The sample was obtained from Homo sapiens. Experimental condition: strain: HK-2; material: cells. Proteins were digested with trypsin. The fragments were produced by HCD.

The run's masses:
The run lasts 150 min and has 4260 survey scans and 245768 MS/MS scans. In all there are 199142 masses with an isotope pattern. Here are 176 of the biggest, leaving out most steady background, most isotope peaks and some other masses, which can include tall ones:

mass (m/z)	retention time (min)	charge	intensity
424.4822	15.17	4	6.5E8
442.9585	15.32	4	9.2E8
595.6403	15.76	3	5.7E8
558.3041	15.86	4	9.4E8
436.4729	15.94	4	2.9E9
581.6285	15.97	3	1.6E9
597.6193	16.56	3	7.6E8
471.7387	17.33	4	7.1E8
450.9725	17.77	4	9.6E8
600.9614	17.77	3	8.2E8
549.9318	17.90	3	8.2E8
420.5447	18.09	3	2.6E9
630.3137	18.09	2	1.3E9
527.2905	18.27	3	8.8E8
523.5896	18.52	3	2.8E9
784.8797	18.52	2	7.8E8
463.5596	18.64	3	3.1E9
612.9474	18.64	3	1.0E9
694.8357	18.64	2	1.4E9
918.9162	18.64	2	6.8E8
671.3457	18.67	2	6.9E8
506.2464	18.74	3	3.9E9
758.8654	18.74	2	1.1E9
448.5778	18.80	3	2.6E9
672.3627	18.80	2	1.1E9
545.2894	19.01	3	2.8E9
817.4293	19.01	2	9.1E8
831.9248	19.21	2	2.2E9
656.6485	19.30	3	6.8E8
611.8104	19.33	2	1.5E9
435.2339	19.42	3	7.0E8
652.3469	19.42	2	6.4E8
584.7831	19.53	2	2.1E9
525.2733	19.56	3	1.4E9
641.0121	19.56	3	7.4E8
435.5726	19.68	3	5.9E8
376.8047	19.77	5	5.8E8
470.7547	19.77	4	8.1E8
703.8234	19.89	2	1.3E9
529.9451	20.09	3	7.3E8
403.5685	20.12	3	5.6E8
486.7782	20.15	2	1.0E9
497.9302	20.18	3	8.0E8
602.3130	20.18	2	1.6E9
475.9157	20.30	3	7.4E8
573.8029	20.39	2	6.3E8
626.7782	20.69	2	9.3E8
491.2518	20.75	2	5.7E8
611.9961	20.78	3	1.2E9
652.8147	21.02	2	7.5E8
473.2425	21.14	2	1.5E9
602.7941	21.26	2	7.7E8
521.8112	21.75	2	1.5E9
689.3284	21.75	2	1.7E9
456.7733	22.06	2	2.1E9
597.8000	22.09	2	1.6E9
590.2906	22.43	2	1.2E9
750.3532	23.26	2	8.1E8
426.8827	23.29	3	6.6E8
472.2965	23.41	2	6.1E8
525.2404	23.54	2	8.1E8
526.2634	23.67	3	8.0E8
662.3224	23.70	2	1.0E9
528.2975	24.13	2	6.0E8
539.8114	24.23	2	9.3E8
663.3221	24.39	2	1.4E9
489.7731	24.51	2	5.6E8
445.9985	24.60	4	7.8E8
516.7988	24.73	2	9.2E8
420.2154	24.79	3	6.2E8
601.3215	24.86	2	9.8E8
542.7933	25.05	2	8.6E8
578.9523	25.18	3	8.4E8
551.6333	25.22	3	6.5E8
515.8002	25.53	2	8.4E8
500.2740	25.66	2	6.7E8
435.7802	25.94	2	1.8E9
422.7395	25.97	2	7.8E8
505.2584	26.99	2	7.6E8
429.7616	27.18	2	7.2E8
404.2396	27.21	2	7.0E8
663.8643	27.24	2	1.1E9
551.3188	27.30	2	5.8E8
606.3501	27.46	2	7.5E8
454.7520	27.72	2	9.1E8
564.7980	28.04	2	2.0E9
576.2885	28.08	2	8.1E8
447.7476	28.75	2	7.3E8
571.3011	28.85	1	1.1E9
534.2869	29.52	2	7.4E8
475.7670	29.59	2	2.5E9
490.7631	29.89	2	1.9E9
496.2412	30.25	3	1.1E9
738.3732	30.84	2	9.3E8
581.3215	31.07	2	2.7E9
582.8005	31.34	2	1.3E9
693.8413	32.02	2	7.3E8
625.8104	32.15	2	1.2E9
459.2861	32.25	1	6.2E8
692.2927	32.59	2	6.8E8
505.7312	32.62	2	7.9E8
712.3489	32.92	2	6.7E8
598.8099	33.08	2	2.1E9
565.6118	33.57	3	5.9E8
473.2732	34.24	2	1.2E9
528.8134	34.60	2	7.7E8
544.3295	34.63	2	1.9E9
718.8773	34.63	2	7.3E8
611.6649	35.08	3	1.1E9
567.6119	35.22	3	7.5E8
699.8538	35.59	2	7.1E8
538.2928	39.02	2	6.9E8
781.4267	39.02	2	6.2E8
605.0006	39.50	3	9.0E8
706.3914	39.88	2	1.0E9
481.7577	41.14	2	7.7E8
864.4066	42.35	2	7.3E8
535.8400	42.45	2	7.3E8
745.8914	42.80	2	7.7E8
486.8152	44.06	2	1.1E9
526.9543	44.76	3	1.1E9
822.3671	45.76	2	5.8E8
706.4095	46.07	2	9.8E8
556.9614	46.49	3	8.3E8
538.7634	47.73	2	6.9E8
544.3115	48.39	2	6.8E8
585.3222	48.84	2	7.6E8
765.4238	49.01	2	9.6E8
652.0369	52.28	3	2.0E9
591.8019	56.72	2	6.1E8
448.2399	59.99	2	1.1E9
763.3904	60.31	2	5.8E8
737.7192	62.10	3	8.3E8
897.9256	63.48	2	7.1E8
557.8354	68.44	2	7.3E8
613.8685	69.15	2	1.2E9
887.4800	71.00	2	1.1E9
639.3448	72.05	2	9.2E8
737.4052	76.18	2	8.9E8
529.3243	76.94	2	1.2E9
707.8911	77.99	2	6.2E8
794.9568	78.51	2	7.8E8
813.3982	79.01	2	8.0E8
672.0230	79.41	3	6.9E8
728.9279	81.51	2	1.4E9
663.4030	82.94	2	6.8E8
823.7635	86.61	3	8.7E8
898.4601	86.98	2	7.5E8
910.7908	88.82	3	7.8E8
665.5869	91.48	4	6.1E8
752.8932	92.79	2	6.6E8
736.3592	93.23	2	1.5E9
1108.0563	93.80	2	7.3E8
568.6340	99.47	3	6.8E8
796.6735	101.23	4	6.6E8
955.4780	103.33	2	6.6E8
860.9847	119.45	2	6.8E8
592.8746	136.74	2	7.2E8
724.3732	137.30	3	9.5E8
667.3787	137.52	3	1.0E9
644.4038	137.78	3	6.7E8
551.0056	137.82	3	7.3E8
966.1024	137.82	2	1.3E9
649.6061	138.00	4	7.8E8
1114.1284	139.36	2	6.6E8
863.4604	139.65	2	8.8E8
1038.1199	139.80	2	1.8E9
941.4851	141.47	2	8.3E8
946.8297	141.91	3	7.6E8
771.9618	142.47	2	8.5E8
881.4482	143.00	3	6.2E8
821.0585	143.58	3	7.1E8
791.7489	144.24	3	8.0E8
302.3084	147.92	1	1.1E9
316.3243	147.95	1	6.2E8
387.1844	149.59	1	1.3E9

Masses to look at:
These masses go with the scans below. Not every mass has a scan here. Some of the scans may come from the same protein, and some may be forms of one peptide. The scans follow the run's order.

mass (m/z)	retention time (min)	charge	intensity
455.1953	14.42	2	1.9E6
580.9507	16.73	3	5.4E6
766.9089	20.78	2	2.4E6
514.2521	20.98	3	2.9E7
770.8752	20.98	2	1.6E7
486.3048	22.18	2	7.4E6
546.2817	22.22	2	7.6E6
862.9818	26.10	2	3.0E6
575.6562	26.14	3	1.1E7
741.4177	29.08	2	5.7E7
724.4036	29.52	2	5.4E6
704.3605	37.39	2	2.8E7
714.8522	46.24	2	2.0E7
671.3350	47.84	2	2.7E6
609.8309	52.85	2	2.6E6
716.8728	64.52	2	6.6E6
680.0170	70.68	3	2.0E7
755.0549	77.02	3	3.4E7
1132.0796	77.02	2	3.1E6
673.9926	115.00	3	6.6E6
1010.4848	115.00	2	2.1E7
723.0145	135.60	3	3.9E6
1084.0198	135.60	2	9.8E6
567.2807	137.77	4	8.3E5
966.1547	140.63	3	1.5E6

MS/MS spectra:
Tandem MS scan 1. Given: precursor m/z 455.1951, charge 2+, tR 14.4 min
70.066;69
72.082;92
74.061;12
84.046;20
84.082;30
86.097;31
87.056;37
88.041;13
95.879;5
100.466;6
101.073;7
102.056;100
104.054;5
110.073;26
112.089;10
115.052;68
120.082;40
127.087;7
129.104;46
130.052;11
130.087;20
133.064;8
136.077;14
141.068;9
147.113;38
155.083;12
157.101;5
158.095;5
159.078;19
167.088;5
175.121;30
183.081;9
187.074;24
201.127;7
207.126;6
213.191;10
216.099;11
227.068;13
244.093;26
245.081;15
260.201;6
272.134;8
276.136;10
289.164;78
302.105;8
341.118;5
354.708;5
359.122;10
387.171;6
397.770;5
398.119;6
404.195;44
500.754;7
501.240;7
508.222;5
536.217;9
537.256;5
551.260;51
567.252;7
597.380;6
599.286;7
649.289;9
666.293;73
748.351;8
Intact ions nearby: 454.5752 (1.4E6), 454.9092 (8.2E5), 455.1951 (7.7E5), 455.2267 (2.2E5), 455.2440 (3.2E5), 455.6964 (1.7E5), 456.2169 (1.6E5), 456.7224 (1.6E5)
First choice: GGEDFDNR
Posterior probability: 0.99
From: Heat shock cognate 71 kDa protein (HSPA8, P11142) (or a close relative)
Peak assignments:
ion	m/z
E-H2O immonium	84.046
a2	87.056
D immonium	88.041
E immonium	102.056
R-NH3 immonium	112.089
b2	115.052
F immonium	120.082
y1-NH3	158.095
y1	175.121
a3	216.099
b3	244.093
y2-NH3	272.134
y4++	276.136
y2	289.164
int(GED)	302.105
b4-H2O	341.118
b4	359.122
y3-NH3	387.171
y3	404.195
y4	551.260
y5	666.293

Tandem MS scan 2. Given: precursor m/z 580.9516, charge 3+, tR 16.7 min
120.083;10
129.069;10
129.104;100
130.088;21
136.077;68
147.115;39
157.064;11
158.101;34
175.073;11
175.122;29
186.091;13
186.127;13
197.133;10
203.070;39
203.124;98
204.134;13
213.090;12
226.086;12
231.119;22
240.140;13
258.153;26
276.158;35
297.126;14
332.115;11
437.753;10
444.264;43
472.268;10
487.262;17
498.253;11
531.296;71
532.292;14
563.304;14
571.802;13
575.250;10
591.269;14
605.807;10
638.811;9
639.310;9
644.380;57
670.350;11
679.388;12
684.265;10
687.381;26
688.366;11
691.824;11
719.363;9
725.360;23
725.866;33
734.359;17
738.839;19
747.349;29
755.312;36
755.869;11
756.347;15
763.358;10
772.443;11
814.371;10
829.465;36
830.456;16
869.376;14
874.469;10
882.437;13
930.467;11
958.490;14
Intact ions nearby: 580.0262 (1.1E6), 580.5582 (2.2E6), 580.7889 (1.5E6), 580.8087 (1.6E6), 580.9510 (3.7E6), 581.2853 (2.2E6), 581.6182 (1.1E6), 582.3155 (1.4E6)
First choice: MVQEAEK[Carbamyl]YKAEDEK
Posterior probability: 0.50
Could also be: [Carbamyl]-MVQEAEKYKAEDEK [0.15]; anything else [0.35]
These differ only in where the modification sits.
From: Heat shock cognate 71 kDa protein (HSPA8, P11142), if the peptide is right
Peak assignments (first sequence):
ion	m/z
y1-H2O	129.104
y1-NH3	130.088
Y immonium	136.077
y1	147.115
a2	203.124
b2	231.119
y2	276.158
y5	591.269
y11++	691.824
y6	719.363
y12-NH3++	747.349
y12++	755.869
y7	882.437

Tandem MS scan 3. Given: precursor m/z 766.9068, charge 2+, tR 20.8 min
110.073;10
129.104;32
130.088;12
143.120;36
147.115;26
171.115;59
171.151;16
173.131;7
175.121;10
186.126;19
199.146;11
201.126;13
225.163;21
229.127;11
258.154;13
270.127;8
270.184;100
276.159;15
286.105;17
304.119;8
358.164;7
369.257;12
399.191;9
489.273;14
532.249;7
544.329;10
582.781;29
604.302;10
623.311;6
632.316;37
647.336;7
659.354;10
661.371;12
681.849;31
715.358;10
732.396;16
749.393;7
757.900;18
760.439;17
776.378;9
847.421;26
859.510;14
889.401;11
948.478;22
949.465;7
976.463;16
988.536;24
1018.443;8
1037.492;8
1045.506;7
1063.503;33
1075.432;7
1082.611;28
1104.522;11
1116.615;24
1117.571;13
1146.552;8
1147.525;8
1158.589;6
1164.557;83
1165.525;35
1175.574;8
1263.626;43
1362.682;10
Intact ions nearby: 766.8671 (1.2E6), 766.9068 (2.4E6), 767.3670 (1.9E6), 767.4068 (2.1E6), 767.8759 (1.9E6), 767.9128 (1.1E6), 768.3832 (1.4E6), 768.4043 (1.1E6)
First choice: DTSIQEVVSRPSSK
Posterior probability: 0.99
From: MAP7 domain-containing protein 3 (MAP7D3, Q8IWC1)
Peak assignments:
ion	m/z
y1-H2O	129.104
y1-NH3	130.088
y1	147.115
b3-H2O	286.105
b3	304.119
b4-H2O	399.191
y6	661.371
precursor-H2O++	757.900
y7	760.439
y8	859.510
y10	1116.615

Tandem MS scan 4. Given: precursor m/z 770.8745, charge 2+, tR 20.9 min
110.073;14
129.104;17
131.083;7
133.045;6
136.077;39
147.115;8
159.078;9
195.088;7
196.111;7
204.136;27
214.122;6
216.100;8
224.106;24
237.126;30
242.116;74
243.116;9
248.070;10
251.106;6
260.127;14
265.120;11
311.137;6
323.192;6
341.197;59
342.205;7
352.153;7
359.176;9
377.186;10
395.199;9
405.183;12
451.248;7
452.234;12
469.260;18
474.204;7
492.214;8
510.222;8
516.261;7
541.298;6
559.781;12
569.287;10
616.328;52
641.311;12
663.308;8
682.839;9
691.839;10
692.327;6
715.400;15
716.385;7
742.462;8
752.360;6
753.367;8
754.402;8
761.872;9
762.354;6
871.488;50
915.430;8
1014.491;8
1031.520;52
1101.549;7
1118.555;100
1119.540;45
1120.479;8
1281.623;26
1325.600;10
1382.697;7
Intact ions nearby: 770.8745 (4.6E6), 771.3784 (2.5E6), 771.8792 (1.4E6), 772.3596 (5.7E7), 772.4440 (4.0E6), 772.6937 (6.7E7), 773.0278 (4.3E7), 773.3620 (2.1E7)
First choice: GTTYSC[Carbamidomethyl]VGVFQHGK
Posterior probability: 0.99
From: Heat shock cognate 71 kDa protein (HSPA8, P11142) (or a close relative)
Peak assignments:
ion	m/z
H immonium	110.073
y1-H2O	129.104
a2	131.083
C(cam) immonium	133.045
Y immonium	136.077
y1	147.115
b2	159.078
int(HG)	195.088
y2	204.136
int(TY-CO)	237.126
b3-H2O	242.116
int(YS)	251.106
b3	260.127
int(TY)	265.120
y3	341.197
int(TYS)	352.153
b4-H2O	405.183
y4-H2O	451.248
y4-NH3	452.234
y4	469.260
b5-H2O	492.214
b5	510.222
y9++	516.261
y10++	559.781
y5	616.328
y11++	641.311
y12-H2O++	682.839
y12++	691.839
y6	715.400
precursor-H2O++	761.872
precursor-NH3++	762.354
y8	871.488
y9-NH3	1014.491
y9	1031.520
y10	1118.555
y11	1281.623

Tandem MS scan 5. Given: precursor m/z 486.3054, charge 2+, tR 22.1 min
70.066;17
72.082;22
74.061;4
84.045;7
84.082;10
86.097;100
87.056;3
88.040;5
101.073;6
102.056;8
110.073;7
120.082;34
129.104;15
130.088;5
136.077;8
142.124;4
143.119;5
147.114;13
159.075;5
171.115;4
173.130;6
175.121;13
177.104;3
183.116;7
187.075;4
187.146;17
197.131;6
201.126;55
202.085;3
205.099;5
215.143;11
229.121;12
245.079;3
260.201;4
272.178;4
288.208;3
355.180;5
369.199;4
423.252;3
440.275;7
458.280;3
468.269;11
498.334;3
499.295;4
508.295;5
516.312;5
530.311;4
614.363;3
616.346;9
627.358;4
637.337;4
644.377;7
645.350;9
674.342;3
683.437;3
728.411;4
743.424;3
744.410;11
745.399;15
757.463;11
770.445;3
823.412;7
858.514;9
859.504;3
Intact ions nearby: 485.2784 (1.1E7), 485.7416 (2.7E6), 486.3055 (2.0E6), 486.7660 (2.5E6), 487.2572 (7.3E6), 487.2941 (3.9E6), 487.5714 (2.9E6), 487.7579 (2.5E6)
First choice: ITLQQQLK
Posterior probability: 0.99
From: DNA topoisomerase 1 (TOP1, P11387)
Peak assignments:
ion	m/z
T immonium	74.061
Q-NH3 immonium	84.045
K-NH3 immonium	84.082
L/I immonium	86.097
Q immonium	101.073
y1-H2O	129.104
y1-NH3	130.088
y1	147.114
a2	187.146
b2-H2O	197.131
b2	215.143
y2	260.201
y4-NH3	499.295
y4	516.312
y5-NH3	627.358
y5	644.377
y6	757.463
y7	858.514

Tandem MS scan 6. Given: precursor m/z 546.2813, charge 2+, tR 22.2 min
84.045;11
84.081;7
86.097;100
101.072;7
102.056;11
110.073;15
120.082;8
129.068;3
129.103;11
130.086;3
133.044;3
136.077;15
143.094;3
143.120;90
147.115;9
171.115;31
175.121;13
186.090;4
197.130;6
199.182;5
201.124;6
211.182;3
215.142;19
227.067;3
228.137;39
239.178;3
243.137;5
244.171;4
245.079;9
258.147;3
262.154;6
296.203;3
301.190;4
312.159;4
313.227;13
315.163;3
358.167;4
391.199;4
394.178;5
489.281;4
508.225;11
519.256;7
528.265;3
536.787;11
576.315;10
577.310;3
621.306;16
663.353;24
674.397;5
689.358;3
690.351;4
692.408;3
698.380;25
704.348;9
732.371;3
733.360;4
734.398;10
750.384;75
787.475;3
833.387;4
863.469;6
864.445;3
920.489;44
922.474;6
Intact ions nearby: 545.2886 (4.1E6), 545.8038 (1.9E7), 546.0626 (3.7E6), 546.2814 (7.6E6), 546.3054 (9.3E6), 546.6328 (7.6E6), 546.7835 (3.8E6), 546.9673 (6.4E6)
First choice: EDIIINC[Carbamidomethyl]SK
Posterior probability: 0.99
From: DNA topoisomerase 1 (TOP1, P11387)
Peak assignments:
ion	m/z
E-H2O immonium	84.045
K-NH3 immonium	84.081
L/I immonium	86.097
a1	102.056
y1-H2O	129.103
y1-NH3	130.086
C(cam) immonium	133.044
y1	147.115
b2-H2O	227.067
b2	245.079
b3	358.167
y3	394.178
y4	508.225
y5	621.306
b6	698.380
y6	734.398

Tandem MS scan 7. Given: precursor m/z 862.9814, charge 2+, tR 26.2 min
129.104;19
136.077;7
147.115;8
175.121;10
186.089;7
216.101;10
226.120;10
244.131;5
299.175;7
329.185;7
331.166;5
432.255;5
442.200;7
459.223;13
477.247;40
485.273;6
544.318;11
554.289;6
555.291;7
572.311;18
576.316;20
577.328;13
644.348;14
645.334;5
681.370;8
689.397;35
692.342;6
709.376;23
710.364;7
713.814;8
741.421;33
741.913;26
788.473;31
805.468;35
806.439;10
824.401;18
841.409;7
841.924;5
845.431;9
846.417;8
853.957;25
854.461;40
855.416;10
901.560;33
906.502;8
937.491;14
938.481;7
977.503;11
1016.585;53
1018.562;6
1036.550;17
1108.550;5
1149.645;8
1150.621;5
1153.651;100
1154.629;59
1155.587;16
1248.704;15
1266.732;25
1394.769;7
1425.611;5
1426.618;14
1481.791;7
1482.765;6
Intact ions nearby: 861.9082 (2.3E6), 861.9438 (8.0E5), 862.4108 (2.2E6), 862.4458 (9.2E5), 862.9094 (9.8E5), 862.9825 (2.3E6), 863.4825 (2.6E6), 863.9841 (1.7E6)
First choice: DKSQIHDIVLVGGSTR
Posterior probability: 0.99
From: Heat shock cognate 71 kDa protein (HSPA8, P11142)
Peak assignments:
ion	m/z
y1	175.121
int(SQ)	216.101
b2-H2O	226.120
b2	244.131
int(SQI)	329.185
b3	331.166
b4-NH3	442.200
b4	459.223
y5	477.247
a5	544.318
b5-H2O	554.289
b5-NH3	555.291
b5	572.311
y6	576.316
y11++	577.328
b12-H2O++	644.348
y7	689.397
b6-NH3	692.342
b6	709.376
y14++	741.421
y8	788.473
y15++	805.468
b7	824.401
precursor-H2O++	853.957
precursor-NH3++	854.461
y9	901.560
b8	937.491
y10	1016.585
b9-H2O	1018.562
b9	1036.550
b10	1149.645
y11	1153.651
b11	1248.704
y12	1266.732
y13	1394.769
y14	1481.791

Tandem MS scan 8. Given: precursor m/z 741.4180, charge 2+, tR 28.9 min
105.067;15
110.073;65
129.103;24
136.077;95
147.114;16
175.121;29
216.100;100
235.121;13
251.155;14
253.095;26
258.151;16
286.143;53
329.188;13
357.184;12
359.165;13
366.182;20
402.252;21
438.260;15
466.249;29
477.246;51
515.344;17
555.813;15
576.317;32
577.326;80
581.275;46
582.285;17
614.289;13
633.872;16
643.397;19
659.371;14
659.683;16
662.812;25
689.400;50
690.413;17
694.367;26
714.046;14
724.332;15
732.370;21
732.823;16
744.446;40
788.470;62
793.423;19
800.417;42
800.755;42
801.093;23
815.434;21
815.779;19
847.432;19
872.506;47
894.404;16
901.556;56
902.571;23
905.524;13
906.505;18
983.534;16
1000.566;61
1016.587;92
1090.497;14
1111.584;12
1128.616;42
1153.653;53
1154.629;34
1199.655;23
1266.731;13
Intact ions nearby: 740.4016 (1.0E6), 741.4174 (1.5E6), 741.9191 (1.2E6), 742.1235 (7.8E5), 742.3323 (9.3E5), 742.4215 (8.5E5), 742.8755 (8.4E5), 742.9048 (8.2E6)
Against scan 7, the neutral mass is about 243.13 Da lighter. The peaks in common include that scan's y6, y7, y8, y9, y10, y11, y11++ and y12. Shifted by that mass: that scan's b4 to 216.100 (b2 here), b5 to 329.188 (b3 here), b6 to 466.249 (b4 here), b7 to 581.275 (b5 here), b8 to 694.367 (b6 here).
First choice: SQIHDIVLVGGSTR
Posterior probability: 0.99
From: Heat shock cognate 71 kDa protein (HSPA8, P11142)
Peak assignments:
ion	m/z
H immonium	110.073
y1	175.121
b2	216.100
int(IH)	251.155
int(HD)	253.095
b3	329.188
int(IHD)	366.182
b4	466.249
y5	477.246
y6	576.317
y11++	577.326
b5	581.275
y12++	633.872
y7	689.400
b6	694.367
y8	788.470
b7	793.423
y9	901.556
b8	906.505
y10	1016.587
y11	1153.653
y12	1266.731

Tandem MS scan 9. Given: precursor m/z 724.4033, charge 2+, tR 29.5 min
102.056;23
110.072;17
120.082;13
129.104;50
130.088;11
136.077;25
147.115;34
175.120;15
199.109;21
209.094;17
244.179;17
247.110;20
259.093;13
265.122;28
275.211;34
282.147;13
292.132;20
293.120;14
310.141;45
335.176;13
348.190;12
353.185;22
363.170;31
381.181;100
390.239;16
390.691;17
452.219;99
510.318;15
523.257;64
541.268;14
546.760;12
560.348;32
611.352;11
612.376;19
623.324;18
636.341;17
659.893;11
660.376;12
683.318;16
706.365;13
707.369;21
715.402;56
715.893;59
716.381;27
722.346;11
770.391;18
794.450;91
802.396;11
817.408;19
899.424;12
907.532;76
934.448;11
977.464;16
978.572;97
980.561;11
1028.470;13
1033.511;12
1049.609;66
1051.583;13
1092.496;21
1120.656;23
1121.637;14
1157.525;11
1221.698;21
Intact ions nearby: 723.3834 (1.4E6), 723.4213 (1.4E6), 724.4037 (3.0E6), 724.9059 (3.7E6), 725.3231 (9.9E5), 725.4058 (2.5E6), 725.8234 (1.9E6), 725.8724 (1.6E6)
First choice: EPTAAAIAYGLDKK
Posterior probability: 0.99
From: Heat shock cognate 71 kDa protein (HSPA8, P11142) (or a close relative)
Peak assignments:
ion	m/z
a1	102.056
y1-H2O	129.104
y1-NH3	130.088
Y immonium	136.077
y1	147.115
a2	199.109
b2-H2O	209.094
y2	275.211
int(AYG)	292.132
b3-H2O	310.141
b4-H2O	381.181
y3	390.239
b5-H2O	452.219
b6-H2O	523.257
b6	541.268
y5	560.348
y12++	611.352
b7-H2O	636.341
precursor-H2O++	715.402
precursor-NH3++	715.893
y7	794.450
y8	907.532
y9	978.572
y10	1049.609
y11	1120.656
y12	1221.698

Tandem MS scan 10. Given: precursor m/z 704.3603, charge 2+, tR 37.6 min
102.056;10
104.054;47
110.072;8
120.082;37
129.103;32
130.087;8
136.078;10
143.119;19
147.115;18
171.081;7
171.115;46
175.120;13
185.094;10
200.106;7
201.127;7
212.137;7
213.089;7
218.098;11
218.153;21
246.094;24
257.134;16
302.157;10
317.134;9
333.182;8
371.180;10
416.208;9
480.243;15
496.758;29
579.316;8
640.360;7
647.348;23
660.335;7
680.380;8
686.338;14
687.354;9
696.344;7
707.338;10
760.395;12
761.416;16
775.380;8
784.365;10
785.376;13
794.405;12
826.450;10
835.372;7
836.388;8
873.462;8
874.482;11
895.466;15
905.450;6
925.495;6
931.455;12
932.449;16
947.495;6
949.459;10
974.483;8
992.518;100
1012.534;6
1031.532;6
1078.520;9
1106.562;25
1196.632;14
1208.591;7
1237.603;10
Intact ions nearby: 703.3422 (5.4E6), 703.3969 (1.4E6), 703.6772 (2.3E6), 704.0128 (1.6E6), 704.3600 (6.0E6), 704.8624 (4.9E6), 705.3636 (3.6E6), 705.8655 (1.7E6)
First choice: VAMNPTNTVFDAK
Posterior probability: 0.99
From: Heat shock cognate 71 kDa protein (HSPA8, P11142)
Peak assignments:
ion	m/z
M immonium	104.054
F immonium	120.082
y1-H2O	129.103
y1-NH3	130.087
a2	143.119
y1	147.115
b2	171.115
y2-NH3	201.127
int(MN-CO)	218.098
y2	218.153
int(MN)	246.094
b3	302.157
int(AMN)	317.134
y3	333.182
y9++	496.758
y5	579.316
y7	794.405
y8	895.466
y9	992.518
y10	1106.562
y11	1237.603

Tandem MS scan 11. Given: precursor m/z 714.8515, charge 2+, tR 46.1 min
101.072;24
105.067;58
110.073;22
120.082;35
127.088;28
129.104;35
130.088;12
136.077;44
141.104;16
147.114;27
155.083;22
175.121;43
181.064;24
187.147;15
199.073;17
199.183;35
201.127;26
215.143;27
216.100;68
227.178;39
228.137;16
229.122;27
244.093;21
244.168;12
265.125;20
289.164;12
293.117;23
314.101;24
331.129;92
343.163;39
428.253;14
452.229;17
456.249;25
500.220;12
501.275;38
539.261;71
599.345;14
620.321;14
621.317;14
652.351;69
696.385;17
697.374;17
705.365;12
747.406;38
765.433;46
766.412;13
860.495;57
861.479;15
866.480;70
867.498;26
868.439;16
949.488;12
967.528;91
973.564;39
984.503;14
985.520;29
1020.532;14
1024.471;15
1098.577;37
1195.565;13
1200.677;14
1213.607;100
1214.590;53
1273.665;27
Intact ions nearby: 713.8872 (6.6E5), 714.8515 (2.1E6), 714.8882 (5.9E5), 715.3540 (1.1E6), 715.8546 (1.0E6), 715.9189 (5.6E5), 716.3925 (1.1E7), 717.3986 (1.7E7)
First choice: SQDMTTLLSYNR
Posterior probability: 0.99
From: Aldo-keto reductase family 1 member B1 (AKR1B1, P15121)
Peak assignments:
ion	m/z
Q immonium	101.072
Y immonium	136.077
y1	175.121
int(TL-CO)	187.147
b2-NH3	199.073
int(LL-CO)	199.183
int(LS)	201.127
int(TL)	215.143
b2	216.100
int(LL)	227.178
y2	289.164
b3-NH3	314.101
b3	331.129
y3	452.229
y4	539.261
y5	652.351
y6	765.433
y7	866.480
y8	967.528
y9	1098.577
y10	1213.607

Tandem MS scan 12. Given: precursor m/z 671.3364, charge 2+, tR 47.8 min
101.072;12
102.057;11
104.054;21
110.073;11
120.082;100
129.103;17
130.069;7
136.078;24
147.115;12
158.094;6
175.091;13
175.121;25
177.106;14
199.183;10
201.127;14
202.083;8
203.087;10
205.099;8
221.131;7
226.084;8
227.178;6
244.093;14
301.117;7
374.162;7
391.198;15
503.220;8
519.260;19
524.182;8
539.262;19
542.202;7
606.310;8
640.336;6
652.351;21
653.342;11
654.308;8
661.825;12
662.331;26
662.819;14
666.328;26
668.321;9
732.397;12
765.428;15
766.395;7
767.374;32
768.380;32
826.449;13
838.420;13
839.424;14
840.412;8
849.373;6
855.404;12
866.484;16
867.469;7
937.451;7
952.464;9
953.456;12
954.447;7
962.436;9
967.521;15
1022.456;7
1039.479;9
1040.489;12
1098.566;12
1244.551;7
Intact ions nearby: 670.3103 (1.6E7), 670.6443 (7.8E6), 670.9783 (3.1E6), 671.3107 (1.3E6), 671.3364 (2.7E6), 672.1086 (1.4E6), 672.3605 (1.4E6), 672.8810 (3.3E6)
Relative to scan 11, this peptide measures about 87.03 Da lighter. The peaks in common include that scan's y1, y4, y5, y6, y7, y8 and y9. Shifted by that mass: that scan's b3 to 244.093 (b2 here).
First choice: QDMTTLLSYNR
Posterior probability: 0.99
From: Aldo-keto reductase family 1 member B1 (AKR1B1, P15121)
Peak assignments:
ion	m/z
a1	101.072
M immonium	104.054
Y immonium	136.078
y1-NH3	158.094
y1	175.121
b2-H2O	226.084
b2	244.093
y4	539.262
y5	652.351
precursor-H2O++	662.331
precursor-NH3++	662.819
y6	765.428
y7	866.484
y8	967.521
y9	1098.566

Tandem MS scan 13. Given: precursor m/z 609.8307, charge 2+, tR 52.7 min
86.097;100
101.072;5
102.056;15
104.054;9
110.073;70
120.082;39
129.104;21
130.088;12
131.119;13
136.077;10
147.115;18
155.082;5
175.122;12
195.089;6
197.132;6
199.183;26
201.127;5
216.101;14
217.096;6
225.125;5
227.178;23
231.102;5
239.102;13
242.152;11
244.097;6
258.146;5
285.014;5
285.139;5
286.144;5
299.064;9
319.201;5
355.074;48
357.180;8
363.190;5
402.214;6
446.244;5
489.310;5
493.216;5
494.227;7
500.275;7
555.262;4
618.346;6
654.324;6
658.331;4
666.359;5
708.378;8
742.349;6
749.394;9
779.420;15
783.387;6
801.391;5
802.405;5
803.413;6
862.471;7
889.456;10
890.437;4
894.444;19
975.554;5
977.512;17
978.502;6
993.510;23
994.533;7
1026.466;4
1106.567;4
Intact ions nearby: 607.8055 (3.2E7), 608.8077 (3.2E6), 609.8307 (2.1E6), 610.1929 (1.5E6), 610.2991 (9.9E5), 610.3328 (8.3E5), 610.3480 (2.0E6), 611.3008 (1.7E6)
First choice: LQDLMEGLTAK
Posterior probability: 0.99
From: DNA topoisomerase 1 (TOP1, P11387)
Peak assignments:
ion	m/z
L/I immonium	86.097
Q immonium	101.072
E immonium	102.056
M immonium	104.054
y1-H2O	129.104
y1-NH3	130.088
y1	147.115
y2-NH3	201.127
b2-NH3	225.125
b2	242.152
y3	319.201
b3	357.180
y5	489.310
y6	618.346
y7	749.394
y8	862.471
y9	977.512

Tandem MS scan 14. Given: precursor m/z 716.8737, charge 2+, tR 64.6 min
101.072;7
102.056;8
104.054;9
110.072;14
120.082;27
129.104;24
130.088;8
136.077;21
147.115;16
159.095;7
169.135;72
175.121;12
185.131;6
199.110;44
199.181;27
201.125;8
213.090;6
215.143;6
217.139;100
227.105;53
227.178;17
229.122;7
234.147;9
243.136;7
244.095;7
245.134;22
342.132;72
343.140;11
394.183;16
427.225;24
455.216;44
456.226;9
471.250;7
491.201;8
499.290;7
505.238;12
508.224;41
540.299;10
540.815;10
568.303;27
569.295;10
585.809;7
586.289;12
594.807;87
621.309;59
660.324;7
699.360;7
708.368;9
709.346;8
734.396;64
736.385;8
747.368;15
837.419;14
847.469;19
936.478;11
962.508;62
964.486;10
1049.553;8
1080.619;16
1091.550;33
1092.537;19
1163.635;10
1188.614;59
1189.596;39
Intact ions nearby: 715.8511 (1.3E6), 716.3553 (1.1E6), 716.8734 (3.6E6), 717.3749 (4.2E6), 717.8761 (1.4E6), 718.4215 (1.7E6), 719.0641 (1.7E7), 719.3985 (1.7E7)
Relative to scan 6, the neutral mass is about 341.18 Da heavier. Shared peaks include that scan's y1, y3, y4, y5 and y6.
First choice: IMPEDIIINC[Carbamidomethyl]SK
Posterior probability: 0.99
From: DNA topoisomerase 1 (TOP1, P11387)
Peak assignments:
ion	m/z
E immonium	102.056
M immonium	104.054
y1-H2O	129.104
y1-NH3	130.088
y1	147.115
int(PE-CO)	199.110
int(II-CO)	199.181
int(DI-CO)	201.125
a2	217.139
int(PE)	227.105
int(II)	227.178
int(DI)	229.122
y2	234.147
b2	245.134
int(PED)	342.132
y3	394.183
int(PEDI)	455.216
int(EDII)	471.250
y4-NH3	491.201
y4	508.224
int(PEDII)	568.303
y10-H2O++	585.809
y10-NH3++	586.289
y10++	594.807
y5	621.309
y11++	660.324
y6	734.396
y7	847.469
y8	962.508
y9	1091.550
y10	1188.614

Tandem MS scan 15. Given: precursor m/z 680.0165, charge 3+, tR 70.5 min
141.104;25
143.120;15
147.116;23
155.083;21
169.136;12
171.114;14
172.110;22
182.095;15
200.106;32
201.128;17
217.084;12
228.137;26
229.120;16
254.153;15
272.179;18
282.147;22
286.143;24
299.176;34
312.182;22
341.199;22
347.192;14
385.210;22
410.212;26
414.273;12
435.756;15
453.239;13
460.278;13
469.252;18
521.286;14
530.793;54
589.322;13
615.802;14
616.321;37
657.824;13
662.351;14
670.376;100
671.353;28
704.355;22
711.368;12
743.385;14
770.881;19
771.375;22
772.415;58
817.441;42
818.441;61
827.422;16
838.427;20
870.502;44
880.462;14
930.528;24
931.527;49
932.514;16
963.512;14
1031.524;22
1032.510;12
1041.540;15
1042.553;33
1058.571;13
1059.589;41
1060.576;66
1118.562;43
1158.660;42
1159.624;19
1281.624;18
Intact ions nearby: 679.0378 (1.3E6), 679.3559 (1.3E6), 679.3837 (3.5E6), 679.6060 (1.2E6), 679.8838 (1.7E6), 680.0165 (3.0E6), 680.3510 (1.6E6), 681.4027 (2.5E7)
Compared with scan 4, this peptide measures about 497.29 Da heavier. Shared peaks include that scan's y1, y3, y4, y5, y9, y10 and y11.
First choice: VGIDLGTTYSC[Carbamidomethyl]VGVFQHGK
Posterior probability: 0.90
From: Heat shock cognate 71 kDa protein (HSPA8, P11142)
Peak assignments:
ion	m/z
y1	147.116
y3	341.199
b4	385.210
y4	469.252
y5	616.321
y14++	770.881
y7	772.415
y15++	827.422
y9	1031.524
y10	1118.562
y11	1281.624

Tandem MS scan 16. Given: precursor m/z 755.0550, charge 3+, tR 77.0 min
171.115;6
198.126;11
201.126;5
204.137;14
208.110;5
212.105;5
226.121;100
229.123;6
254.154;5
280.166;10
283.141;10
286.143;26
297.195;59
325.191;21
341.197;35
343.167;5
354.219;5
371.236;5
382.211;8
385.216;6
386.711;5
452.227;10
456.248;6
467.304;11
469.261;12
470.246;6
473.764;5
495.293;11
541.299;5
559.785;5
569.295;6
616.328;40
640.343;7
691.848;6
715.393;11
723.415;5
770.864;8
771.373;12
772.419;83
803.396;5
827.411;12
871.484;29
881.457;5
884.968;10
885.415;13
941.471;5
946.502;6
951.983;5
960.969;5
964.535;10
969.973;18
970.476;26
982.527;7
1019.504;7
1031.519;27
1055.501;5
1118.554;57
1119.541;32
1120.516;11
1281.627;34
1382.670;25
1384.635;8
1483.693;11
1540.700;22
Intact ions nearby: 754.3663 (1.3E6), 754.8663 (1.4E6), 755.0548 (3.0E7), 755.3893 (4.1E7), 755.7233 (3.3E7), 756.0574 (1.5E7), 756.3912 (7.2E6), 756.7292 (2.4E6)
Relative to scan 15, the neutral mass is about 225.12 Da heavier. Recurring here: that scan's y4, y5, y7, y9, y10, y11, y14++ and y15++.
First choice: GPAVGIDLGTTYSC[Carbamidomethyl]VGVFQHGK
Posterior probability: 0.99
From: Heat shock cognate 71 kDa protein (HSPA8, P11142)
Peak assignments:
ion	m/z
int(AV)	171.115
a3	198.126
y2	204.137
b3-H2O	208.110
b3	226.121
int(GID)	286.143
a4	297.195
b4	325.191
y3	341.197
a5	354.219
b5	382.211
y7++	386.711
y4-NH3	452.227
a6	467.304
y4	469.261
b6	495.293
y10++	559.785
y5	616.328
y12++	691.848
y6	715.393
b8	723.415
y14++	770.864
y7	772.419
y15++	827.411
y8	871.484
y17++	941.471
y18-H2O++	960.969
b11-H2O	964.535
y18++	969.973
y18++ M+1	970.476
b11	982.527
y19++	1019.504
y9	1031.519
y10	1118.554
y11	1281.627
y12	1382.670
y13	1483.693
y14	1540.700

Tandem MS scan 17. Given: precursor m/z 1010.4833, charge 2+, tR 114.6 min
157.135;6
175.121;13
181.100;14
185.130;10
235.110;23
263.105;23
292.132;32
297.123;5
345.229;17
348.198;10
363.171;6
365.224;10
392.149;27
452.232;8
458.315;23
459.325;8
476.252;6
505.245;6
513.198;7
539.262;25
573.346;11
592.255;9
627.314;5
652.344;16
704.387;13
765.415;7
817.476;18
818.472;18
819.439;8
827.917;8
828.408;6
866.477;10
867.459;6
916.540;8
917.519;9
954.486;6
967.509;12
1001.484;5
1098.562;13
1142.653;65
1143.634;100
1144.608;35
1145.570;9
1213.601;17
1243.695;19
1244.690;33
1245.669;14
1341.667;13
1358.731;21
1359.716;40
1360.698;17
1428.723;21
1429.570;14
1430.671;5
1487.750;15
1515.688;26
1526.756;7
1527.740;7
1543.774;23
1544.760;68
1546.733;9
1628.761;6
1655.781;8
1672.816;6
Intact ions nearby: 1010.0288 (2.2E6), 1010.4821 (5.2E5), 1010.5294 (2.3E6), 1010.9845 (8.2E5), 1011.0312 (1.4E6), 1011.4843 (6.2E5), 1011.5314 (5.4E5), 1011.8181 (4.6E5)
Against scan 11, the neutral mass is about 591.26 Da heavier. The peaks in common include that scan's y3, y4, y5, y6, y7, y8, y9 and y10.
First choice: DFELSSQDMTTLLSYNR
Posterior probability: 0.99
From: Aldo-keto reductase family 1 member B1 (AKR1B1, P15121)
Peak assignments:
ion	m/z
y1	175.121
a2	235.110
b2	263.105
b3	392.149
y3	452.232
y4	539.262
b5	592.255
y5	652.344
y6	765.415
y7	866.477
y8	967.509
precursor-H2O++	1001.484
y9	1098.562
y10	1213.601
y11	1341.667
y13	1515.688

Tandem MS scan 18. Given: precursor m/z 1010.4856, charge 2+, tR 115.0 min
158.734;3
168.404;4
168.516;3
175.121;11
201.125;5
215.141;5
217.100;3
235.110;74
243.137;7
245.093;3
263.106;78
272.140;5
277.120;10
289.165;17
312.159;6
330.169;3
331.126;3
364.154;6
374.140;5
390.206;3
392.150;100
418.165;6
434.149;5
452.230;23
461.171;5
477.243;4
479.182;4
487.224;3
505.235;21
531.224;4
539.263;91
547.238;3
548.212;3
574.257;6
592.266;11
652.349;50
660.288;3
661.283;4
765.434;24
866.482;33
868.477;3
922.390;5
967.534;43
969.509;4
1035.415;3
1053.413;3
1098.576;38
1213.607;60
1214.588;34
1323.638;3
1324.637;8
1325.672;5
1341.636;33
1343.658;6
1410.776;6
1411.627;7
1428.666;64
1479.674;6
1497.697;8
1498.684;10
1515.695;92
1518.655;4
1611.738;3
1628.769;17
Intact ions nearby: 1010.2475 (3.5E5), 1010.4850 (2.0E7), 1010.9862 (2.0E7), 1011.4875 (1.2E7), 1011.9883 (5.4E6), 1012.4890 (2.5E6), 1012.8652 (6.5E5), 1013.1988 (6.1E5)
The same precursor as scan 17 and at about the same time. Shared peaks include scan 17's b5, y1, y3, y4, y5, y7, y9 and y10.
First choice: DFELSSQDMTTLLSYNR
Posterior probability: 0.99
From: Aldo-keto reductase family 1 member B1 (AKR1B1, P15121)
Peak assignments:
ion	m/z
y1	175.121
int(LS)	201.125
int(TL)	215.141
a2	235.110
int(EL)	243.137
b2-H2O	245.093
b2	263.106
y2-NH3	272.140
int(FE)	277.120
y2	289.165
int(ELS-H2O)	312.159
int(ELS)	330.169
int(SQD)	331.126
a3	364.154
b3-H2O	374.140
int(FEL)	390.206
b3	392.150
y3	452.230
a4	477.243
b4-H2O	487.224
b4	505.235
y4	539.263
b5-H2O	574.257
b5	592.266
y5	652.349
b6-H2O	661.283
y6	765.434
y7	866.482
b8	922.390
y8	967.534
b9-H2O	1035.415
y9	1098.576
y10	1213.607
y11-H2O	1323.638
y11-NH3	1324.637
y13-NH3	1498.684

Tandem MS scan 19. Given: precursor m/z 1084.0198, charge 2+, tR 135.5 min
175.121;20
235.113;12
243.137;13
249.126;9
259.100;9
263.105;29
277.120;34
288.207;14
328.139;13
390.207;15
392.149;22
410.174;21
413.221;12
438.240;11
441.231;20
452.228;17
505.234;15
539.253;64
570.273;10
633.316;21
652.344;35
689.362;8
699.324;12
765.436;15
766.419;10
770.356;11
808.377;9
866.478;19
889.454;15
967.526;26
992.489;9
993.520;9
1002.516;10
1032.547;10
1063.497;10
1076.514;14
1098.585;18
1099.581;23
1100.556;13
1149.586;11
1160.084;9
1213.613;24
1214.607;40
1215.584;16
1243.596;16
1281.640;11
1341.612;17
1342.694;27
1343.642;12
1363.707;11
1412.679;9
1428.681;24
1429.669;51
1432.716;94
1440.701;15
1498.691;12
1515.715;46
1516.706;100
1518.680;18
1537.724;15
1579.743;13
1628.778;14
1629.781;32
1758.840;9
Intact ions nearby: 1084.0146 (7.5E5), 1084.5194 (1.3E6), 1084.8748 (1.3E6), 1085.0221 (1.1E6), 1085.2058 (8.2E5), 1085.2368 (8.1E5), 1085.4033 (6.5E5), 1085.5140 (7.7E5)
Compared with scan 18, the neutral mass is about 147.07 Da heavier. The peaks in common include scan 18's y3, y4, y5, y6, y7, y8, y9 and y10. Shifted by that mass: scan 18's b2 to 410.174 (b3 here).
First choice: FDFELSSQDMTTLLSYNR
Posterior probability: 0.99
From: Aldo-keto reductase family 1 member B1 (AKR1B1, P15121)
Peak assignments:
ion	m/z
y1	175.121
a2	235.113
b2	263.105
int(FEL)	390.207
int(DFE)	392.149
b3	410.174
y3	452.228
int(DFEL)	505.234
y4	539.253
y5	652.344
y6	765.436
y7	866.478
y8	967.526
y9	1098.585
y9 M+1	1099.581
y10	1213.613
y12	1428.681
y13-NH3	1498.691
y13	1515.715
b14	1628.778

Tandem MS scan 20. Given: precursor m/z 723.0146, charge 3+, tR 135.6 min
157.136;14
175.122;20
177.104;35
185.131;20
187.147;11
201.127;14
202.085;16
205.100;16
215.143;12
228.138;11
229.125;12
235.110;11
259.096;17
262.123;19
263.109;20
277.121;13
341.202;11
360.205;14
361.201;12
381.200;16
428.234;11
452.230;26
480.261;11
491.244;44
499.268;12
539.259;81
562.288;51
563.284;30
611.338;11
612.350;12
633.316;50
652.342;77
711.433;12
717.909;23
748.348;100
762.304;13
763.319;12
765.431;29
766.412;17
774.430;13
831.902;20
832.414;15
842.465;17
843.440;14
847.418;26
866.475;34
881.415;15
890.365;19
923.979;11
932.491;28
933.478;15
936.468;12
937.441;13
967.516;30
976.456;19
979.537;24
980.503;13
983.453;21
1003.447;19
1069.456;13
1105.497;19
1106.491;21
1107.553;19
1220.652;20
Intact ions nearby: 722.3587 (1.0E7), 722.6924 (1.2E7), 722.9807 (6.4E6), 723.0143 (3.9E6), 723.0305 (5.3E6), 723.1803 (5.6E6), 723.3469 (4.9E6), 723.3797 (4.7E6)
Same neutral mass as scan 19, in a different charge state and at about the same time. Shared peaks include that scan's b2, y1, y3, y4, y5, y6, y7 and y8.
First choice: FDFELSSQDMTTLLSYNR
Posterior probability: 0.90
From: Aldo-keto reductase family 1 member B1 (AKR1B1, P15121)
Peak assignments:
ion	m/z
y1	175.122
a2	235.110
b2	263.109
y3	452.230
y4	539.259
y5	652.342
y6	765.431
y7	866.475
y8	967.516
b9	1069.456

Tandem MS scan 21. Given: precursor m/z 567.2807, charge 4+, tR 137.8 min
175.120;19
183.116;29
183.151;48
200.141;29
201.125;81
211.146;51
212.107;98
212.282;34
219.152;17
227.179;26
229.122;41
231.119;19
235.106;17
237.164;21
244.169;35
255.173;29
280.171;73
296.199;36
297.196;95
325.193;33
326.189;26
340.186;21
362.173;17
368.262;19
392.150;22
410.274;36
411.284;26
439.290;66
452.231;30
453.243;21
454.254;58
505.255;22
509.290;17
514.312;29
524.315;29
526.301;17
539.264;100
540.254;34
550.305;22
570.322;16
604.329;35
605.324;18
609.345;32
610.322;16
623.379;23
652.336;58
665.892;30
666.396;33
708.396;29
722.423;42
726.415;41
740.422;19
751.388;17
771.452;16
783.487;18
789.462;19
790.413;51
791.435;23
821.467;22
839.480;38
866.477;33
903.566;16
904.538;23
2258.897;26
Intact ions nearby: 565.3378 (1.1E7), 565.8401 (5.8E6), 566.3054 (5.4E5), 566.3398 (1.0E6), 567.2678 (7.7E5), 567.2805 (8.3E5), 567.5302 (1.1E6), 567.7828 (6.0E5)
Against scan 19, this peptide measures about 99.07 Da heavier. The peaks in common include scan 19's y1, y3, y4, y5 and y7. Moved by the same mass: scan 19's b2 to 362.173 (b3 here).
First choice: VFDFELSSQDMTTLLSYNR
Posterior probability: 0.90
From: Aldo-keto reductase family 1 member B1 (AKR1B1, P15121)
Peak assignments:
ion	m/z
y1	175.120
a2	219.152
b3	362.173
y3	452.231
y4	539.264
y5	652.336
y7	866.477

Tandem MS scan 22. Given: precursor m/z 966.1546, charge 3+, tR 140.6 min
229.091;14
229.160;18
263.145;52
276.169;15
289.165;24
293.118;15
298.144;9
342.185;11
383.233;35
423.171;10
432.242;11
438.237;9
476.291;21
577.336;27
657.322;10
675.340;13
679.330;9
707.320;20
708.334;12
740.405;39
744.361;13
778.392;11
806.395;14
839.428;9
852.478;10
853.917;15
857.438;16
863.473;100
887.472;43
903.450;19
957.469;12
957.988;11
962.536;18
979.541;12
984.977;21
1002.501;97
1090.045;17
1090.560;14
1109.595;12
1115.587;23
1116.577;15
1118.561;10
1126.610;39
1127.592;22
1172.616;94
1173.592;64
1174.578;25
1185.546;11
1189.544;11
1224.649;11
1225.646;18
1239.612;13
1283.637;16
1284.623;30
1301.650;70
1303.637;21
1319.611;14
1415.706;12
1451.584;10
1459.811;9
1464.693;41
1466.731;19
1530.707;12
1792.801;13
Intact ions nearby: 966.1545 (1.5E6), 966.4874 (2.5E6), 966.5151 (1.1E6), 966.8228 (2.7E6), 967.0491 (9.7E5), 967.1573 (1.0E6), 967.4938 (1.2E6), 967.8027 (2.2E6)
First choice: LSSSTQASIEIDSLYEGIDFYTSITR
Posterior probability: 0.90
From: Heat shock cognate 71 kDa protein (HSPA8, P11142)
Peak assignments:
ion	m/z
y2	276.169
y5++	289.165
int(YE)	293.118
y4	476.291
y5	577.336
b7-H2O	657.322
b7	675.340
y6	740.405
b8-H2O	744.361
b9-H2O	857.438
y7	887.472
y8	1002.501
y9	1115.587
y10	1172.616
y11-H2O	1283.637
y11-NH3	1284.623
y11	1301.650
b14-NH3	1415.706
y12	1464.693

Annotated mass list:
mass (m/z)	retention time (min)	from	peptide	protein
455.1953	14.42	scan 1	GGEDFDNR	HSPA8 (or a close relative)
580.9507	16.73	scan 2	MVQEAEK[Carbamyl]YKAEDEK (uncertain)	HSPA8, if the peptide is right
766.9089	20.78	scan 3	DTSIQEVVSRPSSK	MAP7D3
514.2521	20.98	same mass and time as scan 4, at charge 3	GTTYSC[Carbamidomethyl]VGVFQHGK	HSPA8 (or a close relative)
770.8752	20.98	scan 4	GTTYSC[Carbamidomethyl]VGVFQHGK	HSPA8 (or a close relative)
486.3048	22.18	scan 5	ITLQQQLK	TOP1
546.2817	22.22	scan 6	EDIIINC[Carbamidomethyl]SK	TOP1
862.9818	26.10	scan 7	DKSQIHDIVLVGGSTR	HSPA8
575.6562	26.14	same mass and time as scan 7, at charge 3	DKSQIHDIVLVGGSTR	HSPA8
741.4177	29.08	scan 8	SQIHDIVLVGGSTR	HSPA8
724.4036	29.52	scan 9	EPTAAAIAYGLDKK	HSPA8 (or a close relative)
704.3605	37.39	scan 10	VAMNPTNTVFDAK	HSPA8
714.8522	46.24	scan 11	SQDMTTLLSYNR	AKR1B1
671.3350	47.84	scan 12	QDMTTLLSYNR	AKR1B1
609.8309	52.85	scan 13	LQDLMEGLTAK	TOP1
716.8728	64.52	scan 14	IMPEDIIINC[Carbamidomethyl]SK	TOP1
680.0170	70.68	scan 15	VGIDLGTTYSC[Carbamidomethyl]VGVFQHGK	HSPA8
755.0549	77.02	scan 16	GPAVGIDLGTTYSC[Carbamidomethyl]VGVFQHGK	HSPA8
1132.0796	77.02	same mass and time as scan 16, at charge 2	GPAVGIDLGTTYSC[Carbamidomethyl]VGVFQHGK	HSPA8
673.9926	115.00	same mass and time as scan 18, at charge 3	DFELSSQDMTTLLSYNR	AKR1B1
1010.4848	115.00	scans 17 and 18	DFELSSQDMTTLLSYNR	AKR1B1
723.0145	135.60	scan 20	FDFELSSQDMTTLLSYNR	AKR1B1
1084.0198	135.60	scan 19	FDFELSSQDMTTLLSYNR	AKR1B1
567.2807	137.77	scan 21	VFDFELSSQDMTTLLSYNR	AKR1B1
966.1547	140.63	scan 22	LSSSTQASIEIDSLYEGIDFYTSITR	HSPA8

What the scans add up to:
- Scans 1, 4, 7, 8, 9, 10, 15, 16 and 22: 9 peptides of Heat shock cognate 71 kDa protein (HSPA8, P11142). These scans cover residues 4-25, 59-71, 175-188, 229-236, 274-299 and 327-342 of its 646 residues. 3 of the peptides could also come from a close relative. Scan 2 may belong here too.
- Scans 5, 6, 13 and 14: 4 peptides of DNA topoisomerase 1 (TOP1, P11387). These scans cover residues 377-388, 577-587 and 596-603 of its 765 residues.
- Scans 11, 12, 17, 18, 19, 20 and 21: 5 peptides of Aldo-keto reductase family 1 member B1 (AKR1B1, P15121). These scans cover residues 276-294 of its 316 residues.